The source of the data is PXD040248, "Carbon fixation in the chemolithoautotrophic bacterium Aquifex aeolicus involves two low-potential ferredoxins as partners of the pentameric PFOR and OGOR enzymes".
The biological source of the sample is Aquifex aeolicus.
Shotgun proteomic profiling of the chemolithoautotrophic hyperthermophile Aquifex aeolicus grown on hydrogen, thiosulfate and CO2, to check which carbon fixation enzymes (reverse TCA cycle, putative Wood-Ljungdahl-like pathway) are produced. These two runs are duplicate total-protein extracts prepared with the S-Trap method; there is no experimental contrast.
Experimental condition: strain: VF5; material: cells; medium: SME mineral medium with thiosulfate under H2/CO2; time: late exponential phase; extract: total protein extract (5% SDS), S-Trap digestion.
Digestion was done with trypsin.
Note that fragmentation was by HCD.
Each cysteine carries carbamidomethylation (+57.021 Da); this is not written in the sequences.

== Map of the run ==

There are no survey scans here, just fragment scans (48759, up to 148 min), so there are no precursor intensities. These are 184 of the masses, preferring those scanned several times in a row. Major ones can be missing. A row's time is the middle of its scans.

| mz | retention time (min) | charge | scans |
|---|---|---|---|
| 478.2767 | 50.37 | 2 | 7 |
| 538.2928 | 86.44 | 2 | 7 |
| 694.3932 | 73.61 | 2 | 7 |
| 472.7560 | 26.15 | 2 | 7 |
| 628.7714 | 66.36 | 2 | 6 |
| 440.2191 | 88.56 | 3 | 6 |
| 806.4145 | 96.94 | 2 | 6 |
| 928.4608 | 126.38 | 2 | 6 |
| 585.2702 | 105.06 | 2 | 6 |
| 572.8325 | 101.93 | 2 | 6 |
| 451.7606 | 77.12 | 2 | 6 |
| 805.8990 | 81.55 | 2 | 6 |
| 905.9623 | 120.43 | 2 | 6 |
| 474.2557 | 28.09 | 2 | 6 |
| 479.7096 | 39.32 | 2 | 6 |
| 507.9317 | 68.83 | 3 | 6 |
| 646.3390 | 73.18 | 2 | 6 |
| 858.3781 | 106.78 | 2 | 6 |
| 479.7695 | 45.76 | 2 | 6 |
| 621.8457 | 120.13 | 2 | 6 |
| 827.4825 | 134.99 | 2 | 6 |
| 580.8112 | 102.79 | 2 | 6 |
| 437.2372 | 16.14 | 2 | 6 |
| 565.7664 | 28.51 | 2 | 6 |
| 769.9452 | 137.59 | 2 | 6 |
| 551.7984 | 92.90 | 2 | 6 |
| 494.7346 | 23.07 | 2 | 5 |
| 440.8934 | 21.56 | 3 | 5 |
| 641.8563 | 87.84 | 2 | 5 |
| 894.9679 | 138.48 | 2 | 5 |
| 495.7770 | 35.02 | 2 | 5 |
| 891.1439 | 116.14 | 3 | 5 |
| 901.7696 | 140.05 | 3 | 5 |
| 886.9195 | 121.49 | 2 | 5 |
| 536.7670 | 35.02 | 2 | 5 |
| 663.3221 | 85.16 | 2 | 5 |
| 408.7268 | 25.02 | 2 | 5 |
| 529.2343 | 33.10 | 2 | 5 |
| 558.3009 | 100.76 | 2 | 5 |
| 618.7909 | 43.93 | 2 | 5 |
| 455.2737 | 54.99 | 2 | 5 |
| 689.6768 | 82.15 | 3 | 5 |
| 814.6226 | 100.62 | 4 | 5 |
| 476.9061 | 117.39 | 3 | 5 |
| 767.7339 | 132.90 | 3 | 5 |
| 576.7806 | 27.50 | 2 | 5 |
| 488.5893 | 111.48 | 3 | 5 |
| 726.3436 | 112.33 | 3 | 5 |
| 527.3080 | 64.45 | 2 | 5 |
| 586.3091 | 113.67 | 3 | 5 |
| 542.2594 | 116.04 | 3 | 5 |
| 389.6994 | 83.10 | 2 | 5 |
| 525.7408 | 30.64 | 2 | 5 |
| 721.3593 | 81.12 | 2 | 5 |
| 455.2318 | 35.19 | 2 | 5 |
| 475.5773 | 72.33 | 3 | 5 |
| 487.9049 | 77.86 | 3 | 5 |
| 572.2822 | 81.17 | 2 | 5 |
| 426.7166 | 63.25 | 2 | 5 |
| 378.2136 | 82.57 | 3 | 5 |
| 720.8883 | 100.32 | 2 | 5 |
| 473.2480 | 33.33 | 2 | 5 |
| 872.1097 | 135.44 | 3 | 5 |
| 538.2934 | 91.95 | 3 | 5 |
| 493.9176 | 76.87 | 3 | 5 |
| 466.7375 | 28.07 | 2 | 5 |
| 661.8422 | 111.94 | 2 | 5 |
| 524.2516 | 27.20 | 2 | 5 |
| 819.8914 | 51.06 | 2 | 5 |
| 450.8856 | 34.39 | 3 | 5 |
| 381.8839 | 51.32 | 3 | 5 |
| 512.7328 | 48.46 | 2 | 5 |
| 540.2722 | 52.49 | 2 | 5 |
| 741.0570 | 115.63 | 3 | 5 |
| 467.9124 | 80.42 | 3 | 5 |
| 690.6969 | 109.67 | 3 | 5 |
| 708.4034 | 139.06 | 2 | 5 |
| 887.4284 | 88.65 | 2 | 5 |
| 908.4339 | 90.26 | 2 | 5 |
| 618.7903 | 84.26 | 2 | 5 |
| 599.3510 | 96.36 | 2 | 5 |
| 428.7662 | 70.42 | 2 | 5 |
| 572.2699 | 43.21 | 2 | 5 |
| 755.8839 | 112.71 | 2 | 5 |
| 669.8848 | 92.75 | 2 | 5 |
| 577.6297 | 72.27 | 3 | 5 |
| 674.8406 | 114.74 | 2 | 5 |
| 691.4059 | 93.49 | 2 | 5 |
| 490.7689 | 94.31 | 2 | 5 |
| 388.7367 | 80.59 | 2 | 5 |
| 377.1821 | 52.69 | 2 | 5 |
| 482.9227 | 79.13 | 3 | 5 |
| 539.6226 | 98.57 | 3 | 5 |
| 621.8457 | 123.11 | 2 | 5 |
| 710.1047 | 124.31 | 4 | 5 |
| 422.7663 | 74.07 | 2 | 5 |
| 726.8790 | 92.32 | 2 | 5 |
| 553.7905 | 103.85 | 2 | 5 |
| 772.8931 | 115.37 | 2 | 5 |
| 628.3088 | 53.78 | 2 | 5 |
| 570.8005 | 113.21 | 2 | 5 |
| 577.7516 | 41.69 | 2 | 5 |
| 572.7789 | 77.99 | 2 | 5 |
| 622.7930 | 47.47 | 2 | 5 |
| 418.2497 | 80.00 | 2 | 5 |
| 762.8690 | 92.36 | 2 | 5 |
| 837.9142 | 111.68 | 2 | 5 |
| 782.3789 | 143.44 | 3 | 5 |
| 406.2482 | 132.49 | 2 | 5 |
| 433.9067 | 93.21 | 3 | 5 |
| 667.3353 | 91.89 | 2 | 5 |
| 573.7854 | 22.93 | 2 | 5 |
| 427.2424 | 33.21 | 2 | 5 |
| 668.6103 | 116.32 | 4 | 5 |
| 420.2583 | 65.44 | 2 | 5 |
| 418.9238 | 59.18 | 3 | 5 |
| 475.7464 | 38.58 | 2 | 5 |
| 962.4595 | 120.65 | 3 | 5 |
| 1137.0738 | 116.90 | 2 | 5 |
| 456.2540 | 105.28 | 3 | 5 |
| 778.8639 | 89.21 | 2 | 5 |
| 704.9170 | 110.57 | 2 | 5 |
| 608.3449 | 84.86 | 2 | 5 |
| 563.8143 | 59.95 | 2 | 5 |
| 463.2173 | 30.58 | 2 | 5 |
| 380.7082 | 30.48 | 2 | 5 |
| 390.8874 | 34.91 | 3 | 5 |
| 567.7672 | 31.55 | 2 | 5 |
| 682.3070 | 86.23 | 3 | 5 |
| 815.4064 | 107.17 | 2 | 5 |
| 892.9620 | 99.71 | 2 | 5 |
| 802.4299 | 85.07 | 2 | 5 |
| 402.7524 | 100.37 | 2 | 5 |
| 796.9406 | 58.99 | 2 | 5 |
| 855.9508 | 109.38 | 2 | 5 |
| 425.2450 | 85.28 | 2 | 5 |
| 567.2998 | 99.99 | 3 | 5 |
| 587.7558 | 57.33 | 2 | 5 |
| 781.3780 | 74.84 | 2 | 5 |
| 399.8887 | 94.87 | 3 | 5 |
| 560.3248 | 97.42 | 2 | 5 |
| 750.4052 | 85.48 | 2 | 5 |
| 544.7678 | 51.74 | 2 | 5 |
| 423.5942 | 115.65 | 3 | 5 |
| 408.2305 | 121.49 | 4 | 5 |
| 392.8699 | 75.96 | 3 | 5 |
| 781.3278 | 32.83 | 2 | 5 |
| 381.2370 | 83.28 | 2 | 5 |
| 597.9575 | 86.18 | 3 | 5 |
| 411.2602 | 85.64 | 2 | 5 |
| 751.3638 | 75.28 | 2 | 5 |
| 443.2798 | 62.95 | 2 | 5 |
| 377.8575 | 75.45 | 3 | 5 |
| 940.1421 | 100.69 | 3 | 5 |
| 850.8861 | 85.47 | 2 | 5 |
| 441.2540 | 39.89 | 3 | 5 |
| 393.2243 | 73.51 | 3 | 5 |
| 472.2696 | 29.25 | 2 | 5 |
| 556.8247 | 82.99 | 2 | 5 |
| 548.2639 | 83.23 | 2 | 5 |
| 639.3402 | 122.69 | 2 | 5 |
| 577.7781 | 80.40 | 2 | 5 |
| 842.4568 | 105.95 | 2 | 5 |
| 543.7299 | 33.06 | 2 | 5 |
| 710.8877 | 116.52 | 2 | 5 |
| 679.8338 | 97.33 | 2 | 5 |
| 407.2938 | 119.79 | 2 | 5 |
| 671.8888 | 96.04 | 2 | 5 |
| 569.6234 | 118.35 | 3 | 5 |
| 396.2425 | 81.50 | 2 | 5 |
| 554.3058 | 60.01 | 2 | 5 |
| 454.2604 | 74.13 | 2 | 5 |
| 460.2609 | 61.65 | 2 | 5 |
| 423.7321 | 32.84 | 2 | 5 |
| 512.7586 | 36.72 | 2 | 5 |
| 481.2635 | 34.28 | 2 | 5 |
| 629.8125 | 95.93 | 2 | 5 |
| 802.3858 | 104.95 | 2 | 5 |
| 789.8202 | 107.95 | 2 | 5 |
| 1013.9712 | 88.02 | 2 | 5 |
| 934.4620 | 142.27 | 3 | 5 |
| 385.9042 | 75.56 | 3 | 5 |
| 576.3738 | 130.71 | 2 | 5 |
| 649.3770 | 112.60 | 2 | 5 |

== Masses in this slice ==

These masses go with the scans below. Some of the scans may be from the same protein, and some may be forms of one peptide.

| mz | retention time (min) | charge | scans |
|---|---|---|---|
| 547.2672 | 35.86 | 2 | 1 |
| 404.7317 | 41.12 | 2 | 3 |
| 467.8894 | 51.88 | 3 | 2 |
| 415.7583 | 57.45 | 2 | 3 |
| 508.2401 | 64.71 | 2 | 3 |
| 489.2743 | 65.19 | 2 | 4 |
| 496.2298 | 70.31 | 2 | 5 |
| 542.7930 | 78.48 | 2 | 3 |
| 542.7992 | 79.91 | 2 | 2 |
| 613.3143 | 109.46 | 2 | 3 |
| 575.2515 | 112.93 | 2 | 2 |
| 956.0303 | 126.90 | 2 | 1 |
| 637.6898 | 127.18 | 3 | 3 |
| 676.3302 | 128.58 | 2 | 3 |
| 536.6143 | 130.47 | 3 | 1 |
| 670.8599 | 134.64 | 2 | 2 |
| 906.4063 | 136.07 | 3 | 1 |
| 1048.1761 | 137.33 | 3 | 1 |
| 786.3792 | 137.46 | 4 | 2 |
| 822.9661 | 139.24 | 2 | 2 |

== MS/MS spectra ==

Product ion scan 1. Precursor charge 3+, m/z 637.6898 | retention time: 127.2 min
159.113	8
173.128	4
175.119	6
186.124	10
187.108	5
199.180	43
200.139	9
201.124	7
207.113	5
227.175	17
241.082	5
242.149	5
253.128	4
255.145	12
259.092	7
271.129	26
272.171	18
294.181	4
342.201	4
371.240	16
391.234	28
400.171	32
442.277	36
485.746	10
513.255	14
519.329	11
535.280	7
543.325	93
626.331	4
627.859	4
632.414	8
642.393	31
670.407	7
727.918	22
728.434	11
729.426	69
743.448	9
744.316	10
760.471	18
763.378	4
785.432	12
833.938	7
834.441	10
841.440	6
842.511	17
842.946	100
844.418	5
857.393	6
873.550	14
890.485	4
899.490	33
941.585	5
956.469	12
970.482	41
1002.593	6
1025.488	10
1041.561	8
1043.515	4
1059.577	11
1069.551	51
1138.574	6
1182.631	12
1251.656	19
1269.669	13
Marked peaks: y1 +R 175.119, y2 +P 272.171, y3 +V 371.240, y3 2+ 186.124, y4 +A 442.277, y5 +T 543.325, y6 +V 642.393, y7 +S 729.426, y8 +L 842.511, y9 +V 941.585, y12 2+ +RIE 670.407, y13 2+ +D 727.918, y14 2+ +D 785.432, y15 2+ +D 842.946, y16 2+ +L 899.490, b2 +LL 227.175, b3 +D 342.201, b7 841.440, b8 +E 970.482, b8 2+ 485.746, b9 +V 1069.551, b9 2+ 535.280, b10 +L 1182.631, b11 +S 1269.669, y2-NH3 255.145, y15-H2O 2+ 833.938, y15-NH3 2+ 834.441, y16-H2O 2+ 890.485, b11-H2O 1251.656, b11-H2O 2+ 626.331, a2 199.180, a9 1041.561, int SV-CO 159.113, int LS-CO 173.128, int SV 187.108, int LS 201.124
Best candidate: LLDDDRIEVLSVTAVPR
Estimated confidence: 99%
Source protein: DNA-directed RNA polymerase subunit beta (rpoB, O67762)

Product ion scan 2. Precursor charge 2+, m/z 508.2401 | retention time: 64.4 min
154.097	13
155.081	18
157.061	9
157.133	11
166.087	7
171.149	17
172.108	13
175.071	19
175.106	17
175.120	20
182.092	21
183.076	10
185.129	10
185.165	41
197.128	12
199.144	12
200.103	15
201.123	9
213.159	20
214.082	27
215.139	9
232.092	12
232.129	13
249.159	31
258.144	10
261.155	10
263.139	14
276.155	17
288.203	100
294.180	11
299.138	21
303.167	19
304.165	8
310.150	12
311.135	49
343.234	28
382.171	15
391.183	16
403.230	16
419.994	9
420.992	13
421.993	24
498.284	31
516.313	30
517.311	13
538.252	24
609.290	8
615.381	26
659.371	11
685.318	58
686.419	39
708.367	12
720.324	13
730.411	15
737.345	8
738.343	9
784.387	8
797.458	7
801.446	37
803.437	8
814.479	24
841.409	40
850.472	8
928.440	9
Marked peaks: y2 +EK 276.155, y3 +D 391.183, y4 +F 538.252, y5 +F 685.318, y6 +V 784.387, y7 +G 841.409, y8 +S 928.440, b2 +SS 175.071, b3 +G 232.092, y2-H2O 258.144, b2-H2O 157.061, b3-H2O 214.082, int GVF 304.165
Best candidate: SSGVFFDEK
Estimated confidence: 99%
Source protein: DNA-directed RNA polymerase subunit beta (rpoB, O67762)
Another precursor seems to contribute: QAQAVLDLR/2 at m/z 507.29, with y1 175.120, b2 200.103, y2 288.203, y3 403.230, y4 516.313, y5 615.381, y6 686.419, y7 814.479

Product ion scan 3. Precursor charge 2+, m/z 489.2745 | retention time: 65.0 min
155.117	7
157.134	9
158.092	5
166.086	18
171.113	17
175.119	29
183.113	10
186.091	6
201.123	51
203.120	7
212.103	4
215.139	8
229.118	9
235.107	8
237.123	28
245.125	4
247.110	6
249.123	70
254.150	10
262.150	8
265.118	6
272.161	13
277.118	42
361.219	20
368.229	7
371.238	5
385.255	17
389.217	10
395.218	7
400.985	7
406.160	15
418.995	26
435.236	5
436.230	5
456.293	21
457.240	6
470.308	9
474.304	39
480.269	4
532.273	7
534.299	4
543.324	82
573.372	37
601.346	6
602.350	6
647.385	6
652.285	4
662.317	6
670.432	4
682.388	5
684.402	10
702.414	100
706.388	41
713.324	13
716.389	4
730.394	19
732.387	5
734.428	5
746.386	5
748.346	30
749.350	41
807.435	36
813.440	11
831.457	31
Marked peaks: y1 +R 175.119, y3 +PL 385.255, y4 +A 456.293, y5 +S 543.324, y6 +Y 706.388, y7 +T 807.435, b2 +GL 171.113, b3 +T 272.161, y1-NH3 158.092, y3-NH3 368.229, y7-H2O 2+ 395.218, b3-H2O 254.150, p-H2O 2+ 480.269
Best candidate: GLTYSAPLR
Estimated confidence: 99%
Source protein: DNA-directed RNA polymerase subunit beta (rpoB, O67762)
Another precursor seems to contribute: FEEVIVSR/2 at m/z 489.77, with y2 262.150, b2 277.118, y3 361.219, b3 406.160, y4 474.304, y5 573.372, y6 702.414, y7 831.457

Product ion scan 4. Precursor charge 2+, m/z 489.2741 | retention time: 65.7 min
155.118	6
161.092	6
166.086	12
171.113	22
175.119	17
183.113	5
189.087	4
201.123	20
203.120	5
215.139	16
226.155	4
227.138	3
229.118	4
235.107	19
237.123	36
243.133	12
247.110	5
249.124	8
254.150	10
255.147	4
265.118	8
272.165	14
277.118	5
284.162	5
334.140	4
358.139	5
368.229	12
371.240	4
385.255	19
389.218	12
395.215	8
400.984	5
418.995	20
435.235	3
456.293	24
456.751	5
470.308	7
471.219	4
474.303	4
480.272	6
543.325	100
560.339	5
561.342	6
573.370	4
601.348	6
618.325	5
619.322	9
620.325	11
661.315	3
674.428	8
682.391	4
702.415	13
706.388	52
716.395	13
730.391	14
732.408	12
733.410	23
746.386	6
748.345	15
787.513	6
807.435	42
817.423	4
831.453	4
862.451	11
The same precursor as scan 3. The peaks in common include that scan's b2, y1, y3, y4, y5, y6 and y7.
Marked peaks: y1 +R 175.119, y3 +PL 385.255, y4 +A 456.293, y5 +S 543.325, y6 +Y 706.388, y7 +T 807.435, b2 +GL 171.113, y3-NH3 368.229, y7-H2O 2+ 395.215, b3-H2O 254.150, p-H2O 2+ 480.272, int LT 215.139, int TY-CO 237.123, int TY-H2O 247.110, int TY 265.118
Best candidate: GLTYSAPLR
Estimated confidence: 99%
Source protein: DNA-directed RNA polymerase subunit beta (rpoB, O67762)

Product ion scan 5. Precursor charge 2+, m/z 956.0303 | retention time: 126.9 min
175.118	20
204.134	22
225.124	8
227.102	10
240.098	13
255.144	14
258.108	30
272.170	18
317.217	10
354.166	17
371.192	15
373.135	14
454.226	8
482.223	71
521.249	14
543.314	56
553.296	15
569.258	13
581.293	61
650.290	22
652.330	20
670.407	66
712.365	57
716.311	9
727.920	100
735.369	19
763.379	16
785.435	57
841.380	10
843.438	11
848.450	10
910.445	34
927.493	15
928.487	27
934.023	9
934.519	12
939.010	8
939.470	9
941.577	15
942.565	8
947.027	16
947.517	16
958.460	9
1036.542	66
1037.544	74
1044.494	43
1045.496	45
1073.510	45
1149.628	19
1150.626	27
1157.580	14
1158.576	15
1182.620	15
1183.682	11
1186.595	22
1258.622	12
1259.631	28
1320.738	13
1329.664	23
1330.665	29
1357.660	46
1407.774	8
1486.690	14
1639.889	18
Same neutral mass as scan 1, in a different charge state and at about the same time. The peaks in common include scan 1's b10, y1, y2, y9, y12 2+, y13 2+ and y14 2+.
Marked peaks: y1 +R 175.118, y2 +P 272.170, y9 941.577, y12 2+ +RIE 670.407, y13 2+ +D 727.920, y14 2+ +D 785.435, b10 1182.620, b15 1639.889, y2-NH3 255.144, p-H2O 2+ 947.027, p-NH3 2+ 947.517
Best candidate: LLDDDRIEVLSVTAVPR
Estimated confidence: 99%
Source protein: DNA-directed RNA polymerase subunit beta (rpoB, O67762)
Another precursor seems to contribute: EENMSGILPQVPPEVDR/2 at m/z 955.47, with b3 373.135, y6 712.365, y9 1036.542, y10 1149.628

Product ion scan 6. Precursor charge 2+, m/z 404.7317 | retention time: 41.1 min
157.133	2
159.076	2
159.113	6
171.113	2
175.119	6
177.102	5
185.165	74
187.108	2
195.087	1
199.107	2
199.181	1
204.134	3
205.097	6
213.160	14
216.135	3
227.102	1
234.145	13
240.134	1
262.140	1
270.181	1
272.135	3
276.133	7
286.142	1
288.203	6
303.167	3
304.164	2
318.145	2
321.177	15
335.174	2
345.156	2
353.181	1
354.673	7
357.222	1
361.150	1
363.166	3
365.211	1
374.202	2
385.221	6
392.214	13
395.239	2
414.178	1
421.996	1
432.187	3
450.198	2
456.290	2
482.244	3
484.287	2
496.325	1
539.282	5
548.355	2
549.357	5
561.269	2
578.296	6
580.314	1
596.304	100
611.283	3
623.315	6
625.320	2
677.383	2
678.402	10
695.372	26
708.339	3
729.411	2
Marked peaks: y2 +SK 234.145, y3 +S 321.177, y4 +A 392.214, y5 +F 539.282, y6 +G 596.304, y7 +V 695.372, b2 +LV 213.160, b3 +G 270.181, y2-H2O 216.135, y3-H2O 303.167, y4-H2O 374.202, y6-H2O 578.296, a2 185.165, int AS 159.076, int GF-CO 177.102, int GF 205.097, int GFA 276.133, int VGF 304.164, int GFAS 363.166
Best candidate: LVGFASSK
Estimated confidence: 99%
Source protein: DNA-directed RNA polymerase subunit beta (rpoB, O67762)

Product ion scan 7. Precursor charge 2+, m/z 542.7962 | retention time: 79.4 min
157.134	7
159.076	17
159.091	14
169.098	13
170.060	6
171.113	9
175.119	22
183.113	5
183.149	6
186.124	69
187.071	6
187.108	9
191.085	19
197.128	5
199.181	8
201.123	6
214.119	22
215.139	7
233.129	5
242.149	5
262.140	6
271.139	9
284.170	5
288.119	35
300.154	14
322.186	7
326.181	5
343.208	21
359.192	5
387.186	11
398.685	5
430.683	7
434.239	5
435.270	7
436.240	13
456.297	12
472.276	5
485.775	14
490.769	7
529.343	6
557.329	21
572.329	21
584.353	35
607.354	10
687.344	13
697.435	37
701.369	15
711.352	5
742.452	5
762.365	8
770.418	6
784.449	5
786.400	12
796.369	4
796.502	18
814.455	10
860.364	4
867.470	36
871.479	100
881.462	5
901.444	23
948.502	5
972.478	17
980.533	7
Marked peaks: y1 +R 175.119, y2 +F 322.186, y3 +I 435.270, y4 +H 572.329, y5 +E 701.369, y6 +L 814.455, y7 +G 871.479, y7 2+ 436.240, y8 2+ +V 485.775, b2 +NV 214.119, b3 +G 271.139, a2 186.124, int GLE 300.154
Best candidate: NVGLEHIFR
Estimated confidence: 99%
Source protein: DNA-directed RNA polymerase subunit beta (rpoB, O67762)

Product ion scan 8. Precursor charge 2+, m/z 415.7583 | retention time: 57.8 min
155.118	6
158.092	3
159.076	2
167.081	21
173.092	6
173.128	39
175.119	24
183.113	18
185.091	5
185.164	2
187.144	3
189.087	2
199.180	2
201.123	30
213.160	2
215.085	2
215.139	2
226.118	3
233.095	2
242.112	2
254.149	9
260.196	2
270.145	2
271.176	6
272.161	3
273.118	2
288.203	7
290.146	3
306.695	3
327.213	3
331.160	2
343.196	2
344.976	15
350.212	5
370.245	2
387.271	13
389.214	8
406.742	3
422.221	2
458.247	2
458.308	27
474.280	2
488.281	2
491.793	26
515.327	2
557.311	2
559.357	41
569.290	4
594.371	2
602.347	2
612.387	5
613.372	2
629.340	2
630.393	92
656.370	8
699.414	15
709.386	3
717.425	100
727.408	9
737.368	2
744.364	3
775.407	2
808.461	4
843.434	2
Marked peaks: y1 +R 175.119, y2 +L 288.203, y3 +V 387.271, y4 +A 458.308, y5 +T 559.357, y6 +A 630.393, y7 +S 717.425, b2 +LS 201.123, b3 +A 272.161, y1-NH3 158.092, y2-NH3 271.176, y3-NH3 370.245, y6-H2O 612.387, y6-NH3 613.372, y6-H2O 2+ 306.695, y7-H2O 699.414, y7-H2O 2+ 350.212, b2-H2O 183.113, b3-H2O 254.149, a2 173.128, int SA 159.076, int AT 173.092, int VL-CO 185.164, int VL 213.160, int SATA 331.160, int ATAV 343.196
Best candidate: LSATAVLR
Estimated confidence: 99%
Source protein: DNA-directed RNA polymerase subunit beta (rpoB, O67762)

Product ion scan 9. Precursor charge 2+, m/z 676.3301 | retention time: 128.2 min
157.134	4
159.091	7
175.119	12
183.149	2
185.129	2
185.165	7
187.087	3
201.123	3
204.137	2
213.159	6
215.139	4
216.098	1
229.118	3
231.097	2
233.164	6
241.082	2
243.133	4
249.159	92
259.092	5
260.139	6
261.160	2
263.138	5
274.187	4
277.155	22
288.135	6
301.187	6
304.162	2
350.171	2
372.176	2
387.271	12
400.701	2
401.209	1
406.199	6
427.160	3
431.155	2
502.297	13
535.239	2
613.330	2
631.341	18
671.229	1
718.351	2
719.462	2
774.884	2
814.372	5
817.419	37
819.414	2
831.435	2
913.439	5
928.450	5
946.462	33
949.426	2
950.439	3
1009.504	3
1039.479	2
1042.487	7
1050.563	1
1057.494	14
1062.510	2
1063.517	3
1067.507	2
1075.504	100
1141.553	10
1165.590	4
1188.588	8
Marked peaks: y1 +R 175.119, y2 +V 274.187, y3 +L 387.271, y4 +D 502.297, y5 +E 631.341, y6 +W 817.419, y7 +E 946.462, y8 +E 1075.504, y9 +I 1188.588, b2 +YI 277.155, b3 +E 406.199, b4 +E 535.239, y5-H2O 613.330, y6-NH3 2+ 400.701, y7-H2O 928.450, y8-H2O 1057.494, a2 249.159, int LV-CO 185.165, int DL-CO 201.123, int LV 213.159, int IE-CO 215.139, int DL 229.118, int EE-CO 231.097, int EE-H2O 241.082, int IE 243.133, int EE 259.092, int IEE 372.176, int WED 431.155, imm(W) 159.091
Best candidate: YIEEWEDLVR
Estimated confidence: 99%
Source protein: DNA-directed RNA polymerase subunit beta (rpoB, O67762)

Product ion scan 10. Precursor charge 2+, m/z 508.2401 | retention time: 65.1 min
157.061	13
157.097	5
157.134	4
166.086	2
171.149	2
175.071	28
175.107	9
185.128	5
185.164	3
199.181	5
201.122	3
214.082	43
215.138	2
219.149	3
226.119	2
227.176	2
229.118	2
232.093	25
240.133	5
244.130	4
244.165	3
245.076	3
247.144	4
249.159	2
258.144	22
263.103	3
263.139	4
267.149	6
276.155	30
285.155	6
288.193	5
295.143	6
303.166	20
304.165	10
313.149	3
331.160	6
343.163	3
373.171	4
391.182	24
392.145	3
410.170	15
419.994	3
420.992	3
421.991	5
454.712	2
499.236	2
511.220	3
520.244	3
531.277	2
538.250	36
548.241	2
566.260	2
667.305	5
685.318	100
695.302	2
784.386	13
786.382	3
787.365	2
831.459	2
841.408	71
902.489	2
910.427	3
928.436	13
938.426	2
Same precursor as scan 2. The peaks in common include that scan's b3, y2, y3, y4, y5, y6, y7 and y8.
Marked peaks: y2 +EK 276.155, y3 +D 391.182, y4 +F 538.250, y5 +F 685.318, y5 2+ 343.163, y6 +V 784.386, y7 +G 841.408, y8 +S 928.436, b2 +SS 175.071, b3 +G 232.093, b4 +V 331.160, y2-H2O 258.144, y3-H2O 373.171, y4-H2O 520.244, y5-H2O 667.305, y8-H2O 910.427, b2-H2O 157.061, b3-H2O 214.082, b4-H2O 313.149, a4 303.166, p-H2O 2+ 499.236, int GV 157.097, int VF-CO 219.149, int SGV-H2O 226.119, int SGV 244.130, int DE 245.076, int VF 247.144, int FD 263.103, int FF-CO 267.149, int FF 295.143, int GVF 304.165, int FDE 392.145, int FFD 410.170
Best candidate: SSGVFFDEK
Estimated confidence: 99%
Source protein: DNA-directed RNA polymerase subunit beta (rpoB, O67762)

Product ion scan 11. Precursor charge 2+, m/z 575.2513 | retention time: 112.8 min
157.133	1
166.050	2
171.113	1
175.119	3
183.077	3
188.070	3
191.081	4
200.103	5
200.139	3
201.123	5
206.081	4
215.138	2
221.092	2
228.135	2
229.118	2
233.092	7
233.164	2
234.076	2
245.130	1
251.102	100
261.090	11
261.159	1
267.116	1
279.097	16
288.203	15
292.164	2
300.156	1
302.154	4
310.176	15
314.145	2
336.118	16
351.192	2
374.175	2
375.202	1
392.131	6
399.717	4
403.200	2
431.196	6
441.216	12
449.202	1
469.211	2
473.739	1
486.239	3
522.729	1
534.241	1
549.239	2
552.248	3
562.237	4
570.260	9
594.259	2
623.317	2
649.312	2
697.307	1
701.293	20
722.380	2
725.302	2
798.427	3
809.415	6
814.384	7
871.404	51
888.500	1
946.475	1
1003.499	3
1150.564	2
Marked peaks: y2 +YK 310.176, y3 +M 441.216, y4 +E 570.260, y5 +M 701.293, y6 +L 814.384, y7 +G 871.404, b2 +DY 279.097, b3 +G 336.118, b4 +L 449.202, y2-H2O 292.164, y4-H2O 552.248, b2-H2O 261.090, b4-H2O 431.196, b5-H2O 562.237, a2 251.102, int GL 171.113, int YG 221.092, int LM 245.130, int GLM 302.154, int LME 374.175, int MEM 392.131
Best candidate: DYGLMEMYK
Estimated confidence: 99%
Source protein: DNA-directed RNA polymerase subunit beta (rpoB, O67762)

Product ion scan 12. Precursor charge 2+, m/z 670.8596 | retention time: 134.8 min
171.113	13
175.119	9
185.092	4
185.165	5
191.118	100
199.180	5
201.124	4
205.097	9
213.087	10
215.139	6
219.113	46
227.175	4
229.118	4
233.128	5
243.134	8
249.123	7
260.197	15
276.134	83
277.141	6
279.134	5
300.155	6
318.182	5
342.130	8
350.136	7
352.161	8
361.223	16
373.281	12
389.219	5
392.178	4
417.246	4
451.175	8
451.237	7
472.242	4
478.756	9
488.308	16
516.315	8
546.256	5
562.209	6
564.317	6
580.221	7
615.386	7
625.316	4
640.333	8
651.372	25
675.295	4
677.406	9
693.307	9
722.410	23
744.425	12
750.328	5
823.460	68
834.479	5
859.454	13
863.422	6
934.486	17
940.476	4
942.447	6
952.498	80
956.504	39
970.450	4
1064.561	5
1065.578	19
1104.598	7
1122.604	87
Marked peaks: y2 +LK 260.197, y3 +I 373.281, y4 +D 488.308, y5 +Y 651.372, y6 +A 722.410, y7 +T 823.460, y8 +E 952.498, y9 +L 1065.578, y10 +G 1122.604, b2 +AF 219.113, b3 +G 276.134, b4 +L 389.219, y8-H2O 934.486, y10-H2O 1104.598, a2 191.118, a4 361.223, int GL 171.113, int IL-CO 199.180, int DI-CO 201.124, int FG 205.097, int LE-CO 215.139, int IL 227.175, int DI 229.118, int LE 243.134, int GLE 300.155, int FGL 318.182, int AYD 350.136
Best candidate: AFGLETAYDILK
Estimated confidence: 99%
Source protein: DNA-directed RNA polymerase subunit beta (rpoB, O67762)
Another precursor seems to contribute: VDHVLLFEVPDEVVIER/3 at m/z 670.03, with y1 175.119, b3 352.161, y3 417.246, y4 516.315, b5 564.317, y5 615.386, y6 744.425, y7 859.454, y8 956.504

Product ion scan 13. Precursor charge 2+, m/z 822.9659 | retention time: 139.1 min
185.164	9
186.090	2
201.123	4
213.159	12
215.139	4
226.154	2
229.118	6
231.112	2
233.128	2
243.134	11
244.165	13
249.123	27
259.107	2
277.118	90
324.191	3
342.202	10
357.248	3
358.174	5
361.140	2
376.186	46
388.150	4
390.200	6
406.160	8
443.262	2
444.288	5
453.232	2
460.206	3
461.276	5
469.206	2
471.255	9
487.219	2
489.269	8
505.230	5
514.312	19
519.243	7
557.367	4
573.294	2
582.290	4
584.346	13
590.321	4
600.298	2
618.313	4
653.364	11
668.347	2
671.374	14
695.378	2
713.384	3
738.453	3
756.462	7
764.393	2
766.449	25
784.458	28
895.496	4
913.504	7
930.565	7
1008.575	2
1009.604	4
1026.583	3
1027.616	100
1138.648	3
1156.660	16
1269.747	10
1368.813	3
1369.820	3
Marked peaks: y2 +PK 244.165, y3 +I 357.248, y5 +LS 557.367, y8 +PYL 930.565, y9 +P 1027.616, y9 2+ 514.312, y10 +E 1156.660, y11 +L 1269.747, y12 +V 1368.813, b2 +FE 277.118, b3 +V 376.186, b4 +L 489.269, b5 +E 618.313, y2-H2O 226.154, y9-H2O 1009.604, y10-H2O 1138.648, b2-H2O 259.107, b3-H2O 358.174, b4-H2O 471.255, b5-H2O 600.298, a2 249.123, a4 461.276, a5 590.321, int VL-CO 185.164, int LS 201.123, int VL 213.159, int LE-CO 215.139, int EV 229.118, int LE 243.134, int EVL-H2O 324.191, int EVL 342.202, int EPPY 487.219, int PPYLL 584.346, int PPYLLS 671.374, y12 13C 1369.820
Best candidate: FEVLEPPYLLSIPK
Estimated confidence: 99%
Source protein: DNA-directed RNA polymerase subunit beta (rpoB, O67762)

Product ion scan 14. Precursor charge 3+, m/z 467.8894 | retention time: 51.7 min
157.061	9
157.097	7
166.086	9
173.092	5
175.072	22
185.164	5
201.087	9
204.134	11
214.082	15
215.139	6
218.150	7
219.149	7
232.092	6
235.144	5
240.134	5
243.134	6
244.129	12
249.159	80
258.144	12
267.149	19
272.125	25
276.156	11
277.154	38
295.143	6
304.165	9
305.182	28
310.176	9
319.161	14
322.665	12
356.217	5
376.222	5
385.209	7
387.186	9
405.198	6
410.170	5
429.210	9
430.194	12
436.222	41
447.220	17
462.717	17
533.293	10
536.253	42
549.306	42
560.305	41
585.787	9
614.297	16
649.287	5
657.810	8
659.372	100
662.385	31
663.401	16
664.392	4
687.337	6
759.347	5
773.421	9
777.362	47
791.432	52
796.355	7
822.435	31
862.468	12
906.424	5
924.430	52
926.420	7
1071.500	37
Against scan 2, the neutral mass is about 386.18 Da heavier. The peaks in common include that scan's b2, b3 and y2. Moved by the same mass: scan 2's y3 to 777.362 (y6 here), y4 to 924.430 (y7 here), y5 to 1071.500 (y8 here).
Marked peaks: y2 +EK 276.156, y3 +E 405.198, y4 +K 533.293, y4 2+ 267.149, y6 +DE 777.362, y7 +F 924.430, y7 2+ 462.717, y8 +F 1071.500, y8 2+ 536.253, y9 2+ +V 585.787, y10 2+ +G 614.297, y11 2+ +S 657.810, b2 +SS 175.072, b3 +G 232.092, y2-H2O 258.144, y3-H2O 387.186, y5-H2O 2+ 322.665, y6-H2O 759.347, y7-H2O 906.424, b2-H2O 157.061, b3-H2O 214.082, int SGV 244.129, int GVF 304.165, int FFD 410.170
Best candidate: SSGVFFDEKEEK
Estimated confidence: 99%
Source protein: DNA-directed RNA polymerase subunit beta (rpoB, O67762)
Another precursor seems to contribute: LYVIQDGK/2 at m/z 468.26, with y2 204.134, b2 277.154, y3 319.161, b3 376.222, y4 447.220, y5 560.305, y6 659.372, y7 822.435

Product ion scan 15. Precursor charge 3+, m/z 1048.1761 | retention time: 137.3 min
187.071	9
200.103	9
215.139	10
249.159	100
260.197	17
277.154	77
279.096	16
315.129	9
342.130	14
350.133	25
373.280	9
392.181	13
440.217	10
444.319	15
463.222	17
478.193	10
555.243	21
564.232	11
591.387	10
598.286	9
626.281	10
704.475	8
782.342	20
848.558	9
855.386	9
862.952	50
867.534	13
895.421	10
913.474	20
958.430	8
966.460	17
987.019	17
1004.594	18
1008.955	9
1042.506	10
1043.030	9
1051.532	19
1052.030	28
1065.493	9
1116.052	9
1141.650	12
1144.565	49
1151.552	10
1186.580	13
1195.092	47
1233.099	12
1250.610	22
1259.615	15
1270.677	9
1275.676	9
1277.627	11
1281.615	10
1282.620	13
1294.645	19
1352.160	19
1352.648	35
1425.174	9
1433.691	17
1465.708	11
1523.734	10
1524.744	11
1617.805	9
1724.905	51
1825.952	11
Marked peaks: y2 +IK 260.197, y3 +I 373.280, y4 +A 444.319, y5 +F 591.387, y6 +I 704.475, y7 +Y 867.534, y8 +H 1004.594, y9 +H 1141.650, y10 +E 1270.677, y14 1724.905, y14 2+ 862.952, y15 +T 1825.952, y15 2+ 913.474, y16 2+ +F 987.019, y17 2+ +E 1051.532, y18 2+ +E 1116.052, y19 2+ +G 1144.565, y20 2+ +T 1195.092, y22 2+ +AQ 1294.645, y23 2+ +D 1352.160, y24 2+ +Y 1433.691, b2 +YL 277.154, b3 +Y 440.217, b4 +D 555.243, b5 +A 626.281, b7 +QT 855.386, y17-NH3 2+ 1043.030, y20-NH3 2+ 1186.580, y21-NH3 2+ 1250.610, y24-NH3 2+ 1425.174, a2 249.159, a5 598.286, p-NH3 3+ 1042.506, int DA 187.071, int AQ 200.103, int YD 279.096, int DAQ 315.129, int PED 342.130, int YDA 350.133, int LYD 392.181, int LYDA 463.222, int YDAQ 478.193, y17 2+ 13C 1052.030
Best candidate: YLYDAQTGEEFTPEDLEHHYIFAIIK
Estimated confidence: 99%
Source protein: DNA-directed RNA polymerase subunit beta (rpoB, O67762)

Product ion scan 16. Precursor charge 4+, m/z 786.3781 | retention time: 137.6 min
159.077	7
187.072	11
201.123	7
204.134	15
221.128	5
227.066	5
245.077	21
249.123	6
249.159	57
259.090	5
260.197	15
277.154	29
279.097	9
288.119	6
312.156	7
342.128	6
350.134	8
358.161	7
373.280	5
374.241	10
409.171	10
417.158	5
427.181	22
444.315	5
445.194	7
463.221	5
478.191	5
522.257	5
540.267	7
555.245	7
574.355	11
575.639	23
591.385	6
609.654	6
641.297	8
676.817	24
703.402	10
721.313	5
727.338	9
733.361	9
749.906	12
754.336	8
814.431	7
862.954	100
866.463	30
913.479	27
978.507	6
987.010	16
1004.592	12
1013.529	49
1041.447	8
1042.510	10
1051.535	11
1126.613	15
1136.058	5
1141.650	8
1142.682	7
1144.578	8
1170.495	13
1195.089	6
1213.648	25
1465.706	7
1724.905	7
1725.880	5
Same neutral mass as scan 15, in a different charge state and at about the same time. The peaks in common include that scan's y8, y9, y14, y14 2+, y15 2+, y16 2+, y17 2+ and y20 2+.
Marked peaks: y2 +IK 260.197, y3 +I 373.280, y4 +A 444.315, y5 +F 591.385, y8 +HYI 1004.592, y9 +H 1141.650, y12 2+ +DLE 749.906, y13 2+ +E 814.431, y14 +P 1724.905, y14 2+ 862.954, y14 3+ 575.639, y15 2+ +T 913.479, y16 2+ +F 987.010, y17 2+ +E 1051.535, y20 2+ +TGE 1195.089, b2 +YL 277.154, b4 +YD 555.245, b6 +AQ 754.336, b9 +TGE 1041.447, b10 +E 1170.495, y5-NH3 574.355, y16-NH3 2+ 978.507, y19-NH3 2+ 1136.058, a2 249.159, int TG 159.077, int DA 187.072, int FT-CO 221.128, int FT 249.123, int YD 279.097, int TGE 288.119, int PED 342.128, int YDA 350.134, int TGEE 417.158, int LYDA 463.221, int YDAQ 478.191, int PEDLEH 721.313
Best candidate: YLYDAQTGEEFTPEDLEHHYIFAIIK
Estimated confidence: 99%
Source protein: DNA-directed RNA polymerase subunit beta (rpoB, O67762)
Another precursor seems to contribute: EDISLFYESLGIGK/2 at m/z 785.90, with y2 204.134, b2 245.077, b3 358.161, y4 374.241, b4 445.194, y7 703.402, y8 866.463, y9 1013.529, y10 1126.613, y11 1213.648

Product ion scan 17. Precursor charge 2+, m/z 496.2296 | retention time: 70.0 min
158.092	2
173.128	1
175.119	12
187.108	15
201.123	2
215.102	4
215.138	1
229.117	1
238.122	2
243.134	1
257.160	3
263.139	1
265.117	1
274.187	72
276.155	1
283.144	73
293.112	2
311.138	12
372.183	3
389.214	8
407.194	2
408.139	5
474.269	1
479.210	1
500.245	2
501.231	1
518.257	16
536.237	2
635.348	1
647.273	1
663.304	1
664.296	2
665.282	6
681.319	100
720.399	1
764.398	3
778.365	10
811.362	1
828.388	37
Marked peaks: y1 +R 175.119, y2 +V 274.187, y3 +D 389.214, y4 +E 518.257, y5 +Y 681.319, y6 +F 828.388, b2 +YF 311.138, y1-NH3 158.092, y2-NH3 257.160, y3-NH3 372.183, y4-H2O 500.245, y4-NH3 501.231, y5-H2O 663.304, y5-NH3 664.296, y6-NH3 811.362, a2 283.144, int DV-CO 187.108, int DV 215.102, int YE-CO 265.117, int YE 293.112, int YED 408.139
Best candidate: YFYEDVR
Estimated confidence: 99%
Source protein: DNA-directed RNA polymerase subunit beta (rpoB, O67762)

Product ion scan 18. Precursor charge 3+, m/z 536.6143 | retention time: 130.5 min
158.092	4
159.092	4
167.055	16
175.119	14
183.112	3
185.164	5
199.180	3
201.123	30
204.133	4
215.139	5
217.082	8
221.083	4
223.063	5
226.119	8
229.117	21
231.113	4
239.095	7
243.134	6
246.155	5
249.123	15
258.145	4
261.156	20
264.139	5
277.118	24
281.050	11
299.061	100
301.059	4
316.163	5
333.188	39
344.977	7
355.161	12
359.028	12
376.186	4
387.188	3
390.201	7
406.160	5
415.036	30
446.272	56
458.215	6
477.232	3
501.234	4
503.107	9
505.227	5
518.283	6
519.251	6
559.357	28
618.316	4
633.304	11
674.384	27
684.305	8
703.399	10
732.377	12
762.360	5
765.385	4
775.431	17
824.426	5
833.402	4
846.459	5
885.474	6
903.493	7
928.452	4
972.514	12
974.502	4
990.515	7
Marked peaks: y1 +R 175.119, y2 +A 246.155, y3 +S 333.188, y4 +I 446.272, y5 +L 559.357, y6 +D 674.384, y7 +T 775.431, y8 +A 846.459, y9 +G 903.493, y10 +S 990.515, b2 +VE 229.117, b3 +F 376.186, b4 +E 505.227, b5 +L 618.316, b7 +SG 762.360, b8 +A 833.402, y1-NH3 158.092, y3-NH3 316.163, y9-H2O 885.474, y10-H2O 972.514, a2 201.123, a4 477.232, int EL-CO 215.139, int TD 217.082, int EL 243.134, int LSG 258.145, int ELSG 387.188, int FEL 390.201, int EFE 406.160
Best candidate: VEFELSGATDLISAR
Estimated confidence: 99%
Source protein: DNA-directed RNA polymerase subunit beta (rpoB, O67762)
Another precursor seems to contribute: EFMPQEIVDLEEK/3 at m/z 536.26, with b2 277.118, y4 518.283, y5 633.304, y6 732.377, y8 974.502

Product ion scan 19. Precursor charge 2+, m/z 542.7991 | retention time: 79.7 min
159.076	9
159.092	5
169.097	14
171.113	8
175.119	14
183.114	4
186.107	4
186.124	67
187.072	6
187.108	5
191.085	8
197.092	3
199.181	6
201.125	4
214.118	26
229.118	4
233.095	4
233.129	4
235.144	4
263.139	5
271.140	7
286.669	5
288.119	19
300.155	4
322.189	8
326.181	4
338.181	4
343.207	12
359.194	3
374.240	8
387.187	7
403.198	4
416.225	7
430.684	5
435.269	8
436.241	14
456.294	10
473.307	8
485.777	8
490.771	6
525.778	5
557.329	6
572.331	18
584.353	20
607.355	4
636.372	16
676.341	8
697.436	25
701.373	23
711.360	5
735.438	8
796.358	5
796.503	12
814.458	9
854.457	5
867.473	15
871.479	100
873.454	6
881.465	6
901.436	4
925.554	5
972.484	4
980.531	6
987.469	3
Same precursor as scan 7 and at about the same time. Shared peaks include scan 7's y2, y3, y4, y5, y6, y7, y7 2+ and y8 2+.
Marked peaks: y1 +R 175.119, y2 +F 322.189, y3 +I 435.269, y4 +H 572.331, y4 2+ 286.669, y5 +E 701.373, y6 +L 814.458, y7 +G 871.479, y7 2+ 436.241, y8 2+ +V 485.777, b2 +NV 214.118, b3 +G 271.140, y7-NH3 854.457, b2-NH3 197.092, a2 186.124, int GL 171.113, int GLE 300.155
Best candidate: NVGLEHIFR
Estimated confidence: 99%
Source protein: DNA-directed RNA polymerase subunit beta (rpoB, O67762)

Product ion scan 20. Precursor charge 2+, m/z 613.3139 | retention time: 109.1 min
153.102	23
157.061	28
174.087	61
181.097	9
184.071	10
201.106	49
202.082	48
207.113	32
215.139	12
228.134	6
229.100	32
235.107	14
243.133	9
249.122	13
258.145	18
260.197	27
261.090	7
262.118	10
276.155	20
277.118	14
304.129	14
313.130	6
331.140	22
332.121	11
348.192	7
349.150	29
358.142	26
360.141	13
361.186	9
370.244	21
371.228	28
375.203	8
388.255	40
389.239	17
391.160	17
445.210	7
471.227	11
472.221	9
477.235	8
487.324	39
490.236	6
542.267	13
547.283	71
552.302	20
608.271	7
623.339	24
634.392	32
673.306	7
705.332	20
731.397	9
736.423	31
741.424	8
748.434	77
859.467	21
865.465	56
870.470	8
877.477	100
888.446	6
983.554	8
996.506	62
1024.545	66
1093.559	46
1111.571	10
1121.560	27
Marked peaks: y2 +LK 260.197, y3 +Q 388.255, y4 +V 487.324, y5 +F 634.392, y6 +N 748.434, y7 +E 877.477, y8 +F 1024.545, y9 +S 1111.571, b2 +NS 202.082, b3 +F 349.150, y3-H2O 370.244, y3-NH3 371.228, y7-H2O 859.467, y9-H2O 1093.559, y9-H2O 2+ 547.283, b2-H2O 184.071, b3-H2O 331.140, b3-NH3 332.121, a2 174.087, int SF-CO 207.113, int VQ 228.134, int SF 235.107, int FE-CO 249.122, int NF 262.118, int FE 277.118, int NFV 361.186, int FVQ 375.203, int FEN 391.160
Best candidate: NSFENFVQLK
Estimated confidence: 99%
Source protein: DNA-directed RNA polymerase subunit beta (rpoB, O67762)
Another precursor seems to contribute: MPMELAYIEK/2 at m/z 612.80, with b2 229.100, y2 276.155, b3 360.141, y3 389.239, y4 552.302, y5 623.339, b6 673.306, y6 736.423, y7 865.465, y8 996.506

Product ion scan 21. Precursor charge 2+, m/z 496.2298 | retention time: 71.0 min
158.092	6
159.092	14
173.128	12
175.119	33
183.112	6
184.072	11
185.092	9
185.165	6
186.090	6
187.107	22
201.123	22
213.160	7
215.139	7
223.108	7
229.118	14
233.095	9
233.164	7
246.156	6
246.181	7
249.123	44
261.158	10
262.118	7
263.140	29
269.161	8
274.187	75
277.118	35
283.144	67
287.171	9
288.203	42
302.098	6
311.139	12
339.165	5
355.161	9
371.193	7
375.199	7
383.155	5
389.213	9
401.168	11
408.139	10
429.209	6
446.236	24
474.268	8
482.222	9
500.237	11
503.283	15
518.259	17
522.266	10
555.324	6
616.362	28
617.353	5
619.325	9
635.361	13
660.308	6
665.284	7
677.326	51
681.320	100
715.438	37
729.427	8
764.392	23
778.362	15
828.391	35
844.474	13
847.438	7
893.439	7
Same precursor as scan 17. Shared peaks include scan 17's b2, y1, y2, y3, y4, y5 and y6.
Marked peaks: y1 +R 175.119, y2 +V 274.187, y3 +D 389.213, y4 +E 518.259, y5 +Y 681.320, y6 +F 828.391, b2 +YF 311.139, y1-NH3 158.092, a2 283.144, int YED 408.139
Best candidate: YFYEDVR
Estimated confidence: 99%
Source protein: DNA-directed RNA polymerase subunit beta (rpoB, O67762)

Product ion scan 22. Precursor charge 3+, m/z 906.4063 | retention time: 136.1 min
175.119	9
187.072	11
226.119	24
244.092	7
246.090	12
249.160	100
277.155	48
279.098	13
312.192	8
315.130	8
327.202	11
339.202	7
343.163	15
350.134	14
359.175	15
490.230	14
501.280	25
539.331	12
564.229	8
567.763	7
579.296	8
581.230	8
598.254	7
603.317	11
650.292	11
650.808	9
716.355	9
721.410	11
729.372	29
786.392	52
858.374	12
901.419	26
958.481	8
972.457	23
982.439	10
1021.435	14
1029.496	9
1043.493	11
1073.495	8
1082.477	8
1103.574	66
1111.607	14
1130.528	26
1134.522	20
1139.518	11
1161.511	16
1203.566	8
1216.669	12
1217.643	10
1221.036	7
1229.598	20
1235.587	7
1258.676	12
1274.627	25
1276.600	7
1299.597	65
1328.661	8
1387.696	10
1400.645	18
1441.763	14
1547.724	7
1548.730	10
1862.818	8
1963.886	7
Relative to scan 16, the neutral mass is about 425.29 Da lighter. The peaks in common include scan 16's b2. Shifted by that mass, divided by the ion's charge: scan 16's y8 to 579.296 (y4 here), y9 to 716.355 (y5 here), y14 to 1299.597 (y10 here), y20 2+ to 982.439 (y16 2+ here).
Marked peaks: y4 579.296, y5 +H 716.355, y7 +LE 958.481, y8 +D 1073.495, y10 +PE 1299.597, y10 2+ 650.292, y11 +T 1400.645, y12 +F 1547.724, y15 +GEE 1862.818, y16 +T 1963.886, y16 2+ 982.439, y19 2+ +DAQ 1139.518, y20 2+ +Y 1221.036, b2 +YL 277.155, a2 249.160, int DAQ 315.130, int YDA 350.134, y12 13C 1548.730
Best candidate: YLYDAQTGEEFTPEDLEHHYIF
Estimated confidence: 99%
Source protein: DNA-directed RNA polymerase subunit beta (rpoB, O67762)

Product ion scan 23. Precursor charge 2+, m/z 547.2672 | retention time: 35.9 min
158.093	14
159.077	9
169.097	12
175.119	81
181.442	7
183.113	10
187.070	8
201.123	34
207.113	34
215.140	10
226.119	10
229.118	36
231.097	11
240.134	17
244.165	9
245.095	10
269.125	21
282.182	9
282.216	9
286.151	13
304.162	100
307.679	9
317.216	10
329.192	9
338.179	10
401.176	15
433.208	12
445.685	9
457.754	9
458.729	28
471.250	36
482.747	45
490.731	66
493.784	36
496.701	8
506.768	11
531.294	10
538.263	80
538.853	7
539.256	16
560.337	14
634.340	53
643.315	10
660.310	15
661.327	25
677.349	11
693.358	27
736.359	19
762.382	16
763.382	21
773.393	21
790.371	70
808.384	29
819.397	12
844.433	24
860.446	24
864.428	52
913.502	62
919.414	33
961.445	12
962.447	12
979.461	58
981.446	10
Marked peaks: y1 +R 175.119, y2 +E 304.162, y3 +E 433.208, y5 +FI 693.358, y6 +D 808.384, y7 2+ +R 482.747, b2 +ER 286.151, b3 +D 401.176, b5 +FI 661.327, b6 +E 790.371, b7 +E 919.414, y1-NH3 158.093, y5-H2O 2+ 338.179, b2-NH3 269.125, b5-H2O 643.315, a6 762.382, p-H2O 2+ 538.263
Best candidate: ERDFIEER
Estimated confidence: 99%
Source protein: DNA-directed RNA polymerase subunit beta (rpoB, O67762)
Another precursor seems to contribute: IDTETAESVK/2 at m/z 546.77, with b2 229.118, y6 634.340, y7 763.382, y8 864.428, y9 979.461

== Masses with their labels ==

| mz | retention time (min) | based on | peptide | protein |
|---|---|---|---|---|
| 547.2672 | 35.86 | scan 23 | ERDFIEER | rpoB |
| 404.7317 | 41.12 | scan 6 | LVGFASSK | rpoB |
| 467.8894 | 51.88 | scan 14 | SSGVFFDEKEEK | rpoB |
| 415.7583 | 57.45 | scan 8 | LSATAVLR | rpoB |
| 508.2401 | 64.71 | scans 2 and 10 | SSGVFFDEK | rpoB |
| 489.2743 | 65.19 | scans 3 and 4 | GLTYSAPLR | rpoB |
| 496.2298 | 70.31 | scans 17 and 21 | YFYEDVR | rpoB |
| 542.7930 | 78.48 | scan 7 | NVGLEHIFR | rpoB |
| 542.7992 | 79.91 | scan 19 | NVGLEHIFR | rpoB |
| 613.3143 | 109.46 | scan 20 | NSFENFVQLK | rpoB |
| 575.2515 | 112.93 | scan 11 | DYGLMEMYK | rpoB |
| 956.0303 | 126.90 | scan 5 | LLDDDRIEVLSVTAVPR | rpoB |
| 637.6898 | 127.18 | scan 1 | LLDDDRIEVLSVTAVPR | rpoB |
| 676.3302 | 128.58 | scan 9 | YIEEWEDLVR | rpoB |
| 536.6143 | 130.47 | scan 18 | VEFELSGATDLISAR | rpoB |
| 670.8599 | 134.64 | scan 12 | AFGLETAYDILK | rpoB |
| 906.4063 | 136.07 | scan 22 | YLYDAQTGEEFTPEDLEHHYIF | rpoB |
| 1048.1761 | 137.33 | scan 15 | YLYDAQTGEEFTPEDLEHHYIFAIIK | rpoB |
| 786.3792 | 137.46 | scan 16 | YLYDAQTGEEFTPEDLEHHYIFAIIK | rpoB |
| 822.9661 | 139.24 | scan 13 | FEVLEPPYLLSIPK | rpoB |

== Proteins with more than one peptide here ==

- Scans 1, 2, 3, 4, 5, 6, 7, 8, 9, 10, 11, 12, 13, 14, 15, 16, 17, 18, 19, 20, 21, 22 and 23: 17 peptides of DNA-directed RNA polymerase subunit beta (rpoB, O67762). These scans cover residues 15-38, 46-54, 121-129, 180-191, 214-228, 234-260, 268-293, 298-340 and 381-389 of its 1468 residues.